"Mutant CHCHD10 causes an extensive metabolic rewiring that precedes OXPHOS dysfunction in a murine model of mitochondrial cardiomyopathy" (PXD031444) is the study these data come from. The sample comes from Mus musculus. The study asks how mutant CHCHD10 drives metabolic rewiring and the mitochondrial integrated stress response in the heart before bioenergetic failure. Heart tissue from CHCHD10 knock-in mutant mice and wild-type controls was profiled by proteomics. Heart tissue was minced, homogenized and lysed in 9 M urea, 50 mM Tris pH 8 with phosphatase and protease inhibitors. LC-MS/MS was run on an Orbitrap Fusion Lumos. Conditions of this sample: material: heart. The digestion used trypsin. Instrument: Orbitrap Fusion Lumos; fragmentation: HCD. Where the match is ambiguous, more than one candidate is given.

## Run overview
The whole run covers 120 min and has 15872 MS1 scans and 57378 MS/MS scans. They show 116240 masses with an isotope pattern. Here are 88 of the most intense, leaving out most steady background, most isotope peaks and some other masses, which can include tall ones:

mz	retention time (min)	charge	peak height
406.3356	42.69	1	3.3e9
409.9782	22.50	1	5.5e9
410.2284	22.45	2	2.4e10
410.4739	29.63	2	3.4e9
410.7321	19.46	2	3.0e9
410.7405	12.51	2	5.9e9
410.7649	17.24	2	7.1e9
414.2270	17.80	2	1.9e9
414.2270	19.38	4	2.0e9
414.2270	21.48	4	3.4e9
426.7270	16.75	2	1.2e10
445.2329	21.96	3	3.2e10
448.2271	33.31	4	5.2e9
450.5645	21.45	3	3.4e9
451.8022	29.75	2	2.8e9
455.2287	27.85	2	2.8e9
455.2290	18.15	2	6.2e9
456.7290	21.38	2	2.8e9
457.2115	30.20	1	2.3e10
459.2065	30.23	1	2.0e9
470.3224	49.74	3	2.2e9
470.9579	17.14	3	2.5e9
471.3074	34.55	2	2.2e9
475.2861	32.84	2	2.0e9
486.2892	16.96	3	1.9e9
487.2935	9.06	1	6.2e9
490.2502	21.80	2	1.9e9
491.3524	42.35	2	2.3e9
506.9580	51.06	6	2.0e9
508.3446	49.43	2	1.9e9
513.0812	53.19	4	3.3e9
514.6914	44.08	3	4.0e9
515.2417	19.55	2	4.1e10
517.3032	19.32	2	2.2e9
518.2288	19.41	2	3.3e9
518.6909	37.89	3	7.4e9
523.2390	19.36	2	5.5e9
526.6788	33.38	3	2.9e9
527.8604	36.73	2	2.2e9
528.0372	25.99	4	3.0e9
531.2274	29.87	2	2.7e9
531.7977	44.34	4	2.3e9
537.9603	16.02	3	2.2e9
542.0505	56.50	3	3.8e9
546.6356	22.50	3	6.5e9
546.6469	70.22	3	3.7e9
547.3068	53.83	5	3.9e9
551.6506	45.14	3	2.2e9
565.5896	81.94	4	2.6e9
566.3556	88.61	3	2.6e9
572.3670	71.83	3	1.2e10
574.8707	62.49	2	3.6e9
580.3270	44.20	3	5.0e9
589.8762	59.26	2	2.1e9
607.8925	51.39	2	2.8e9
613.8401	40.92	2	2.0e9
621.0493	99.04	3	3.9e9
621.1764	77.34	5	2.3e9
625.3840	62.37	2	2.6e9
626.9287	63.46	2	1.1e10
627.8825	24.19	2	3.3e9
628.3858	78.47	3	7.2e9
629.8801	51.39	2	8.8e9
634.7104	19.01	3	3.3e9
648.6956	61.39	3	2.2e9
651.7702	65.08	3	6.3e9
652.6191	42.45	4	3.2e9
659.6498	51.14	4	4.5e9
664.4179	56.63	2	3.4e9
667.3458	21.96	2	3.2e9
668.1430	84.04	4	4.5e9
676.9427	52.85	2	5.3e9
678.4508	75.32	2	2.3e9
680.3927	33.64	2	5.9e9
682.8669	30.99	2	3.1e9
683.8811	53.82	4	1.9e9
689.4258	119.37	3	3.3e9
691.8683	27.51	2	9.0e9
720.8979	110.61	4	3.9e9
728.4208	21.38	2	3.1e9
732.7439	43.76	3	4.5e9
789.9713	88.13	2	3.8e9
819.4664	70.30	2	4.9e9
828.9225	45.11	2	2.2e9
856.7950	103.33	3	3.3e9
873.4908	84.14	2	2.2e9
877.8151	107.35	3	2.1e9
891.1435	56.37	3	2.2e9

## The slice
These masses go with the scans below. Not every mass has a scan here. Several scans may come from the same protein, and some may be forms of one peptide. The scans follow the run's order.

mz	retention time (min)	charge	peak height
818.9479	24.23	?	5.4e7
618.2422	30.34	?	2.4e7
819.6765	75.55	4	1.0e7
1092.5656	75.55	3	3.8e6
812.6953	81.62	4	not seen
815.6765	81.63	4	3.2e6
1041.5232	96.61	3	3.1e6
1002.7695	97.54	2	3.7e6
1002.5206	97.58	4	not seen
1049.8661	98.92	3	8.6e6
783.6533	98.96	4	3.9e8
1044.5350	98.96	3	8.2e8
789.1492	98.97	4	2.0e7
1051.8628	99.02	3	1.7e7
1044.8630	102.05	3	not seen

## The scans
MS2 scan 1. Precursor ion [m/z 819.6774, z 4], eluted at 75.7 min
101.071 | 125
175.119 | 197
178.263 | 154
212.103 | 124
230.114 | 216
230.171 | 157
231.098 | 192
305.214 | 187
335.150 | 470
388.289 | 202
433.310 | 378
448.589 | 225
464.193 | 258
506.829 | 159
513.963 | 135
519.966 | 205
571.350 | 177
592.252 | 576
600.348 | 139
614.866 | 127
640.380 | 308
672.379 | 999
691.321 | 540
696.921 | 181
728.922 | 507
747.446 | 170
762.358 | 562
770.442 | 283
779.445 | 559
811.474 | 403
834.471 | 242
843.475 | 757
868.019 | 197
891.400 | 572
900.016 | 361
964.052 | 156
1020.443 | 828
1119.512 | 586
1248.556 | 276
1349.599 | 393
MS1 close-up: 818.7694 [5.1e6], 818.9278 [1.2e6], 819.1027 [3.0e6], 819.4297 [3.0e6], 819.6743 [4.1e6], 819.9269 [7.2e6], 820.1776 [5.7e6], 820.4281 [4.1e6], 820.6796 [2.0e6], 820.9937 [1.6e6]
Peak identities: y1 +R 175.119, y2 +C[+57.0215] 335.150, y3 +E 464.193, y4 +Q 592.252, y5 +V 691.321, y6 +A 762.358, y7 +E 891.400, y8 +E 1020.443, y9 +V 1119.512, y10 +E 1248.556, y11 +T 1349.599, b1 +[+304.2071]-K 433.310, b3^2+ +K[+304.2071]M[+15.9949] 506.829, b4^2+ +E 571.350, b5^2+ +S 614.866, b6^2+ +D 672.379, b6^3+ 448.589, b7^2+ +L 728.922, b8^2+ +T 779.445, b8^3+ 519.966, b9^2+ +Q 843.475, b10^2+ +L 900.016, b10^3+ 600.348, b11^2+ +Q 964.052, b8-18^2+ 770.442, b9-18^2+ 834.471, TQ-18 internal 212.103, TQ internal 230.114, TE internal 231.098, imm(Q) 101.071, whole tag 305.214
Best match: [+304.2071]-KK[+304.2071]M[+15.9949]ESDLTQLQTEVEEAVQEC[+57.0215]R (fairly high, 90%); alternatively K[+304.2071]K[+304.2071]M[+15.9949]ESDLTQLQTEVEEAVQEC[+57.0215]R (very low, 5%)
The site of the modification is ambiguous.

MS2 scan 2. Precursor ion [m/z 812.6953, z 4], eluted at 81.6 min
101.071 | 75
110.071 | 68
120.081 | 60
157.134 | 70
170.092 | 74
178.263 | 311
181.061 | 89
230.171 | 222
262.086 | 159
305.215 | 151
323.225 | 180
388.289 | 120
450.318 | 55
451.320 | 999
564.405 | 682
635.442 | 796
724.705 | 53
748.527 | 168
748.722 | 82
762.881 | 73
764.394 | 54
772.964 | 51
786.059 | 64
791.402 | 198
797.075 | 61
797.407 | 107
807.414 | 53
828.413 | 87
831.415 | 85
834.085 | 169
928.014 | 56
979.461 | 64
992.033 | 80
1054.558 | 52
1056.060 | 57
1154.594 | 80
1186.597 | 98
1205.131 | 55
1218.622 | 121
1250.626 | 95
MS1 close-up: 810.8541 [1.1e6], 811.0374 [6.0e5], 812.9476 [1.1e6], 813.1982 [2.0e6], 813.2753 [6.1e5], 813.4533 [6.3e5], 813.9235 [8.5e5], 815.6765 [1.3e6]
Peak identities: y1 +K[+304.2071] 451.320, y2 +L 564.405, y3 +A 635.442, y4 +I 748.527, y13^2+ 928.014, b2 +NM[+15.9949] 262.086, b15^3+ 724.705, b17^2+ +AE 1186.597, b17^3+ 791.402, b18^2+ +Q 1250.626, b18^3+ 834.085, imm(Q) 101.071, imm(H) 110.071, whole tag 305.215
Best match: NM[+15.9949]EQTIK[+304.2071]DLQHRLDEAEQIALK[+304.2071] (fairly high, 90%)

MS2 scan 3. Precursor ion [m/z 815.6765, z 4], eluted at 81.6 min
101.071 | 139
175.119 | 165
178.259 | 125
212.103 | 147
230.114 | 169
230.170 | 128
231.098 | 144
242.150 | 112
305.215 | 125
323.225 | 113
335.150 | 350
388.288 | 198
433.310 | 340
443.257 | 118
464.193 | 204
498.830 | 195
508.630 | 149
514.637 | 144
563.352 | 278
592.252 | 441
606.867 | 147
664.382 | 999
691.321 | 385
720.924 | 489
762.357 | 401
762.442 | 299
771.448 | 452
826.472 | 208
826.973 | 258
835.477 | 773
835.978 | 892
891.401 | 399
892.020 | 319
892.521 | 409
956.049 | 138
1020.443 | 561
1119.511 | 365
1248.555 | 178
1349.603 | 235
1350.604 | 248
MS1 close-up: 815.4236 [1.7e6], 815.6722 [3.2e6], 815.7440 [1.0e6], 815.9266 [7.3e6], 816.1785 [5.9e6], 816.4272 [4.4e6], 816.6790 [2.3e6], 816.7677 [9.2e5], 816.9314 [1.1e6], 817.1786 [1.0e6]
Against scan 1, this peptide measures about 16.00 Da lighter. The peaks in common include that scan's y4, y5, y6, y7, y8, y9, y10 and y11. Moved by the same mass, divided by the ion's charge: that scan's b3^2+ to 498.830, b4^2+ to 563.352, b5^2+ to 606.867, b6^2+ to 664.382, b6^3+ to 443.257.
Peak identities: y1 +R 175.119, y2 +C[+57.0215] 335.150, y3 +E 464.193, y4 +Q 592.252, y5 +V 691.321, y6 +A 762.357, y7 +E 891.401, y8 +E 1020.443, y9 +V 1119.511, y10 +E 1248.555, y11 +T 1349.603, b1 +[+304.2071]-K 433.310, b3^2+ +K[+304.2071]M 498.830, b4^2+ +E 563.352, b5^2+ +S 606.867, b6^2+ +D 664.382, b6^3+ 443.257, b7^2+ +L 720.924, b8^2+ +T 771.448, b8^3+ 514.637, b9^2+ +Q 835.477, b10^2+ +L 892.020, b11^2+ +Q 956.049, b8-18^2+ 762.442, b9-18^2+ 826.472, TQ-18 internal 212.103, TQ internal 230.114, TE internal 231.098, QL internal 242.150, imm(Q) 101.071, whole tag 305.215, b9-18^2+ iso1 826.973, b9^2+ iso1 835.978, b10^2+ iso1 892.521, y11 iso1 1350.604
Best match: [+304.2071]-KK[+304.2071]MESDLTQLQTEVEEAVQEC[+57.0215]R (fairly high, 85%); alternatively K[+304.2071]K[+304.2071]MESDLTQLQTEVEEAVQEC[+57.0215]R (very low, 10%)
The site of the modification is ambiguous.

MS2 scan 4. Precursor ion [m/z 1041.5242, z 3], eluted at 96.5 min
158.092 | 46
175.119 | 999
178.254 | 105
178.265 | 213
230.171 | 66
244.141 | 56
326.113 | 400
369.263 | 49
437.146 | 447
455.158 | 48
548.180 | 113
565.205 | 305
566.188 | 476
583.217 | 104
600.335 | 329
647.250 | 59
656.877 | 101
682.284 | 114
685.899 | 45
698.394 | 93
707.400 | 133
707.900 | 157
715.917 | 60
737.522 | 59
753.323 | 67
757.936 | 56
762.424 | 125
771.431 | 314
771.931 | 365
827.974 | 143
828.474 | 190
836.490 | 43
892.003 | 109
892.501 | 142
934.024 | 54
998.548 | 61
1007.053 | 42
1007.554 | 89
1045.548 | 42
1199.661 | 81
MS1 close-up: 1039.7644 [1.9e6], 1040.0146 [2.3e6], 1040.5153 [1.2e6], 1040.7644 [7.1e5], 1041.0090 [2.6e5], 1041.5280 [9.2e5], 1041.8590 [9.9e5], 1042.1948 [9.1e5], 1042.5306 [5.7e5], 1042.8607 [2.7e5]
Peak identities: y1 +R 175.119, y2 +C[+47.9847] 326.113, y3 +E 455.158, y4 +Q 583.217, y5 +V 682.284, y6 +A 753.323, b1 +[+304.2071]-K[+304.2071] 737.522, b1^2+ 369.263, b5 1199.661, b5^2+ 600.335, b6^2+ +L 656.877, b7^2+ +T 707.400, b8^2+ +Q 771.431, b9^2+ +L 827.974, b10^2+ +Q 892.003, b12^2+ +TE 1007.053, y1-17 158.092, y3-18 437.146, y4-18 565.205, y4-17 566.188, b7-18^2+ 698.394, b8-18^2+ 762.424, b7^2+ iso1 707.900, b8^2+ iso1 771.931, b9^2+ iso1 828.474, b10^2+ iso1 892.501, b12^2+ iso1 1007.554
Best match: [+304.2071]-K[+304.2071]MESDLTQLQTEVEEAVQEC[+47.9847]R (fairly high, 90%)

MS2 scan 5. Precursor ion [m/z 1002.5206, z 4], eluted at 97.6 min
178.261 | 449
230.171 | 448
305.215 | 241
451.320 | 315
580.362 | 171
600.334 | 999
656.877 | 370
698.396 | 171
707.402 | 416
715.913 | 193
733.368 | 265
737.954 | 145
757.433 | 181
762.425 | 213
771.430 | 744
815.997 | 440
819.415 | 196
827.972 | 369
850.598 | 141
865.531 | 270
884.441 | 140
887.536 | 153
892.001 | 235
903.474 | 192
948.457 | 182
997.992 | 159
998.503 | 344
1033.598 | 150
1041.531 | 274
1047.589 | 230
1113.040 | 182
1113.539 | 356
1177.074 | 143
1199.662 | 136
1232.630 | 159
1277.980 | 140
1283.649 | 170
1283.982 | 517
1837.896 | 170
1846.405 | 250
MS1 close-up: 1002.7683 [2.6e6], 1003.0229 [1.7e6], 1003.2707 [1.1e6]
Relative to scan 4, this peptide measures about 884.50 Da heavier. The peaks in common include scan 4's b5, b5^2+, b6^2+, b7^2+, b8^2+, b9^2+ and b10^2+.
Peak identities: y1 +K[+304.2071] 451.320, y2 +E 580.362, y11^2+ 819.415, y13^2+ +EE 948.457, y14^2+ +V 997.992, y16^2+ +TE 1113.040, y17^2+ +Q 1177.074, b5 1199.662, b5^2+ 600.334, b6^2+ +L 656.877, b7^2+ +T 707.402, b8^2+ +Q 771.430, b9^2+ +L 827.972, b10^2+ +Q 892.001, y4-18 762.425, b7-18^2+ 698.396, whole tag 305.215, y16^2+ iso1 1113.539
Best match: [+304.2071]-K[+304.2071]MESDLTQLQTEVEEAVQEC[+57.0215]RNAEEK[+304.2071] (fairly high, 90%)

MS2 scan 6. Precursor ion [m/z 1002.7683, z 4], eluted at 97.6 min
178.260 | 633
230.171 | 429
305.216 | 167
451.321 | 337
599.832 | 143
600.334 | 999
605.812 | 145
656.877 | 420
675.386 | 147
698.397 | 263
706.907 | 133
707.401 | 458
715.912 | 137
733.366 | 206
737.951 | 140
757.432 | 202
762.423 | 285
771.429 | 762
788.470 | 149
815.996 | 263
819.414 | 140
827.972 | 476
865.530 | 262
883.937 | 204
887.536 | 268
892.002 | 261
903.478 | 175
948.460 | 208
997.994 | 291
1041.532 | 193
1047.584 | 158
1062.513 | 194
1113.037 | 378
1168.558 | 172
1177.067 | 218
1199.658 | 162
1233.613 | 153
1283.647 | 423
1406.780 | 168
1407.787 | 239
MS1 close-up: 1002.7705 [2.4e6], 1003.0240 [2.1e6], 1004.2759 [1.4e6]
Peak identities: y1 +K[+304.2071] 451.321, y7^2+ 605.812, y11^2+ 819.414, y12^2+ +E 883.937, y13^2+ +E 948.460, y14^2+ +V 997.994, y15^2+ +E 1062.513, y16^2+ +T 1113.037, y17^2+ +Q 1177.067, y18^2+ +L 1233.613, b5 1199.658, b5^2+ 600.334, b6^2+ +L 656.877, b7^2+ +T 707.401, b8^2+ +Q 771.429, b9^2+ +L 827.972, b10^2+ +Q 892.002, y17-17^2+ 1168.558, b7-18^2+ 698.397, b13-18^2+ 1047.584, whole tag 305.216
Best match: [+304.2071]-K[+304.2071]MESDLTQLQTEVEEAVQEC[+57.0215]RNAEEK[+304.2071] picked at isotope +1 (high, 99%)

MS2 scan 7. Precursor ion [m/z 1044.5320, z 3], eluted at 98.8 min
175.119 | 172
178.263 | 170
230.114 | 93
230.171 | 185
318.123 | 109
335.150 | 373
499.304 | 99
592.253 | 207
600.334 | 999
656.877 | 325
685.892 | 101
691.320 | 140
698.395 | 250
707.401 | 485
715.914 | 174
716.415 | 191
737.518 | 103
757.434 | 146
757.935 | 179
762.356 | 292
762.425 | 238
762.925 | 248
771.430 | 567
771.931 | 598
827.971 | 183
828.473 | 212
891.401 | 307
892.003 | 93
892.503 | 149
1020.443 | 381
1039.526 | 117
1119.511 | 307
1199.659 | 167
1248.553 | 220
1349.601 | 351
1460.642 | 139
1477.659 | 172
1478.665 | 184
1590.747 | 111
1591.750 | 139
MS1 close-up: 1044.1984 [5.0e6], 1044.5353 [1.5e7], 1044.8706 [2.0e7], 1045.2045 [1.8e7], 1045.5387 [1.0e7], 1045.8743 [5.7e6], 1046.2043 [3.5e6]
Against scan 4, this peptide measures about 9.02 Da heavier. Shared peaks include scan 4's b5, b5^2+, b6^2+, b7^2+, b8^2+, b9^2+, b10^2+ and y1. Moved by the same mass: that scan's y4 to 592.253, y5 to 691.320, y6 to 762.356.
Peak identities: y1 +R 175.119, y2 +C[+57.0215] 335.150, y4 +QE 592.253, y5 +V 691.320, y6 +A 762.356, y7 +E 891.401, y8 +E 1020.443, y9 +V 1119.511, y10 +E 1248.553, y11 +T 1349.601, y12 +Q 1477.659, y13 +L 1590.747, b1 +[+304.2071]-K[+304.2071] 737.518, b3^2+ +ME 499.304, b5 +SD 1199.659, b5^2+ 600.334, b6^2+ +L 656.877, b7^2+ +T 707.401, b8^2+ +Q 771.430, b9^2+ +L 827.971, b10^2+ +Q 892.003, y2-17 318.123, y12-17 1460.642, b7-18^2+ 698.395, b8-18^2+ 762.425, TQ internal 230.114, b8-18^2+ iso1 762.925, b8^2+ iso1 771.931, b9^2+ iso1 828.473, b10^2+ iso1 892.503, y12 iso1 1478.665, y13 iso1 1591.750
Best match: [+304.2071]-K[+304.2071]MESDLTQLQTEVEEAVQEC[+57.0215]R (high, 99%)

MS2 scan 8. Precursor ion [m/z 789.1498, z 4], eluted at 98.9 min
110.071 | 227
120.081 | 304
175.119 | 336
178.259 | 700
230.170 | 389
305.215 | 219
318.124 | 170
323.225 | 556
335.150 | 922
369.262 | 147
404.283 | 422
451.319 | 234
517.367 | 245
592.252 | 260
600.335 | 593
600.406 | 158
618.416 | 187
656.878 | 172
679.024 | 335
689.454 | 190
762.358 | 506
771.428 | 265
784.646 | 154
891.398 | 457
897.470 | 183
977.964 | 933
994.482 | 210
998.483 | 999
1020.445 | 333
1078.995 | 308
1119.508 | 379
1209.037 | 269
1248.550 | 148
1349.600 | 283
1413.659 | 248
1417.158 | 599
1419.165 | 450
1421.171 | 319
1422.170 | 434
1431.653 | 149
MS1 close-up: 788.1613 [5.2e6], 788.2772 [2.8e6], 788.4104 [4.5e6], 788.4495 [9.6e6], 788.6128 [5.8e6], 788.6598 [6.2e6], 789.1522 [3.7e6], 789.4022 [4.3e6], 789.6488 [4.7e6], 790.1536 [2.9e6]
Peak identities: none
Best match: unknown

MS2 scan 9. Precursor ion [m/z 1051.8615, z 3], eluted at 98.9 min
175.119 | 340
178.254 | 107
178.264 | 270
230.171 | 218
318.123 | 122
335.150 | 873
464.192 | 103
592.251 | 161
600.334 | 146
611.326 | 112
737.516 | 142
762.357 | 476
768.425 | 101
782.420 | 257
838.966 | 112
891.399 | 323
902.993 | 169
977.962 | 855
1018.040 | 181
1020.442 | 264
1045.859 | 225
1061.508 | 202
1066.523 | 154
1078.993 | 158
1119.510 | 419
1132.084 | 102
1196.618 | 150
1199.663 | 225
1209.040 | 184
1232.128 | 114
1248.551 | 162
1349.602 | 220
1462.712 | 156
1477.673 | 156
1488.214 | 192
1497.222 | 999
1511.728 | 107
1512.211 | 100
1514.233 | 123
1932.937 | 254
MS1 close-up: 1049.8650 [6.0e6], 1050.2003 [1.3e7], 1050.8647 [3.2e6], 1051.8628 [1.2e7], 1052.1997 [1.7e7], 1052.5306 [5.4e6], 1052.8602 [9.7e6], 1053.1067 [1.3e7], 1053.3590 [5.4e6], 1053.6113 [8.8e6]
Compared with scan 7, the neutral mass is about 21.99 Da heavier. Shared peaks include that scan's y4, y6, y7, y8, y9, y10, y11 and y12. Shifted by that mass, divided by the ion's charge: scan 7's b5^2+ to 611.326, b8^2+ to 782.420, b9^2+ to 838.966, b10^2+ to 902.993.
Peak identities: y1 +R 175.119, y2 +C[+57.0215] 335.150, y3 +E 464.192, y4 +Q 592.251, y6 +AV 762.357, y7 +E 891.399, y8 +E 1020.442, y9 +V 1119.510, y10 +E 1248.551, y11 +T 1349.602, y12 +Q 1477.673, y16 1932.937, y18^2+ +SD[+21.9819] 1078.993, y20^2+ +ME 1209.040, b1 +[+304.2071]-K[+304.2071] 737.516, b5^2+ 611.326, b8^2+ +LTQ 782.420, b9^2+ +L 838.966, b10^2+ +Q 902.993, b12^2+ +TE 1018.040, b14^2+ +VE 1132.084, b15^2+ +E 1196.618, b16^2+ +A 1232.128, y2-17 318.123, precursor-18^3+ 1045.859
Best match: [+304.2071]-K[+304.2071]MESDLTQLQTEVEEAVQEC[+57.0215]R + a sodium ion in place of a proton (+21.982 Da) (site open) (fairly high, 90%)

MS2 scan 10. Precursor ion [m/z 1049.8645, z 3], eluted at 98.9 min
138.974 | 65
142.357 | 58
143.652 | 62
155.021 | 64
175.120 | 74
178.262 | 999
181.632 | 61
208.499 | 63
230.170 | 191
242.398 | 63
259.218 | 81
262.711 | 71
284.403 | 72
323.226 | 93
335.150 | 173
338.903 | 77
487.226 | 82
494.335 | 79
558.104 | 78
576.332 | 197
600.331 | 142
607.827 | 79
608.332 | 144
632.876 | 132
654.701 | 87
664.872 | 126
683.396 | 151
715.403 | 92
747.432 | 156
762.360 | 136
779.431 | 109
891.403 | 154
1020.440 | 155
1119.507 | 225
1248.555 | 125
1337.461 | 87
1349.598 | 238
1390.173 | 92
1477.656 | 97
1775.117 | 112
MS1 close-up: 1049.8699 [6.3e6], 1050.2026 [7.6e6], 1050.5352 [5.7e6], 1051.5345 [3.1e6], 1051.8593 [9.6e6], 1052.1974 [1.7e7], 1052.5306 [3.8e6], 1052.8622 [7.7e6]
Relative to scan 7, the neutral mass is about 16.00 Da heavier. Recurring here: scan 7's y2, y6, y7, y8, y9, y10, y11 and y12. Moved by the same mass, divided by the ion's charge: scan 7's b5^2+ to 608.332, b6^2+ to 664.872, b7^2+ to 715.403, b8^2+ to 779.431.
Peak identities: y1 +R 175.120, y2 +C[+57.0215] 335.150, y6 762.360, y7 +E 891.403, y8 +E 1020.440, y9 +V 1119.507, y10 +E 1248.555, y11 +T 1349.598, y12 +Q 1477.656, b5^2+ 608.332, b6^2+ +L 664.872, b7^2+ +T 715.403, b8^2+ +Q 779.431
Best match: [+304.2071]-K[+304.2071]M[+15.9949]ESDLTQLQTEVEEAVQEC[+57.0215]R (high, 99%)

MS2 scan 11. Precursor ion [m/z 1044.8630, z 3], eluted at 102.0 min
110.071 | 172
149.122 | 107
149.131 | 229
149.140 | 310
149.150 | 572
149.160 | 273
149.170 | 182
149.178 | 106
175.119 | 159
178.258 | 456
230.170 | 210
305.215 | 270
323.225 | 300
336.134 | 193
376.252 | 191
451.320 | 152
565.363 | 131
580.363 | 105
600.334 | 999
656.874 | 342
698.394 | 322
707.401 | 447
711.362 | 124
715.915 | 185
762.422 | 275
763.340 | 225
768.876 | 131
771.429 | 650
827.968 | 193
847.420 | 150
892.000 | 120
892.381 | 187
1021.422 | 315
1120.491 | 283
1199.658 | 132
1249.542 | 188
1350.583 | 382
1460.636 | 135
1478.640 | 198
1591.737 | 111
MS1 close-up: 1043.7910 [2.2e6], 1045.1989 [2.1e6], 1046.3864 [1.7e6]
Compared with scan 7, this peptide measures about 0.99 Da heavier. Recurring here: scan 7's b5, b5^2+, b6^2+, b7^2+, b8^2+, b9^2+, b10^2+ and y1. Shifted by that mass: that scan's y6 to 763.340, y7 to 892.381, y8 to 1021.422, y9 to 1120.491, y10 to 1249.542.
Peak identities: y1 +R 175.119, y6 763.340, y7 +E 892.381, y8 +E 1021.422, y9 +V 1120.491, y10 +E 1249.542, y11 +T 1350.583, y12 +Q 1478.640, y13 +L 1591.737, b5 1199.658, b5^2+ 600.334, b6^2+ +L 656.874, b7^2+ +T 707.401, b8^2+ +Q 771.429, b9^2+ +L 827.968, b10^2+ +Q 892.000, y12-18 1460.636, b7-18^2+ 698.394, b8-18^2+ 762.422, whole tag 305.215
Best match: [+304.2071]-K[+304.2071]MESDLTQLQTEVEEAVQ[+0.9840]EC[+57.0215]R (fairly high, 90%)

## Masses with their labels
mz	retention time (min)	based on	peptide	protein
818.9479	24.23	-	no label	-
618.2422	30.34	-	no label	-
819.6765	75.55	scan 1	[+304.2071]-KK[+304.2071]M[+15.9949]ESDLTQLQTEVEEAVQEC[+57.0215]R (site uncertain)	Myh6
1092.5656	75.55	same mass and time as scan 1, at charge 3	[+304.2071]-KK[+304.2071]M[+15.9949]ESDLTQLQTEVEEAVQEC[+57.0215]R (site uncertain)	Myh6
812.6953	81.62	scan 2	NM[+15.9949]EQTIK[+304.2071]DLQHRLDEAEQIALK[+304.2071]	Myh6 (or a close relative)
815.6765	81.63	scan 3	[+304.2071]-KK[+304.2071]MESDLTQLQTEVEEAVQEC[+57.0215]R (site uncertain)	Myh6
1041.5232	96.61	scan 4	[+304.2071]-K[+304.2071]MESDLTQLQTEVEEAVQEC[+47.9847]R	Myh6
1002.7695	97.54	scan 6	[+304.2071]-K[+304.2071]MESDLTQLQTEVEEAVQEC[+57.0215]RNAEEK[+304.2071] picked at isotope +1	Myh6
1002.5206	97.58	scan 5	[+304.2071]-K[+304.2071]MESDLTQLQTEVEEAVQEC[+57.0215]RNAEEK[+304.2071]	Myh6
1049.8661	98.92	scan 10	[+304.2071]-K[+304.2071]M[+15.9949]ESDLTQLQTEVEEAVQEC[+57.0215]R	Myh6
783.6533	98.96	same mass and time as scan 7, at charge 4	[+304.2071]-K[+304.2071]MESDLTQLQTEVEEAVQEC[+57.0215]R	Myh6
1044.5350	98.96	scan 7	[+304.2071]-K[+304.2071]MESDLTQLQTEVEEAVQEC[+57.0215]R	Myh6
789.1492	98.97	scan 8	no label	-
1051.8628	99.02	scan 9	[+304.2071]-K[+304.2071]MESDLTQLQTEVEEAVQEC[+57.0215]R + a sodium ion in place of a proton (+21.982 Da) (site open)	Myh6
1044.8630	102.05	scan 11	[+304.2071]-K[+304.2071]MESDLTQLQTEVEEAVQ[+0.9840]EC[+57.0215]R	Myh6

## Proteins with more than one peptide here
- Scans 1, 2, 3, 4, 5, 6, 7, 9, 10 and 11: 4 peptides of Myosin-6 (Myh6, Q02566). These scans cover residues 1730-1756 and 1787-1808 of its 1938 residues. 1 of the peptides could also come from a close relative.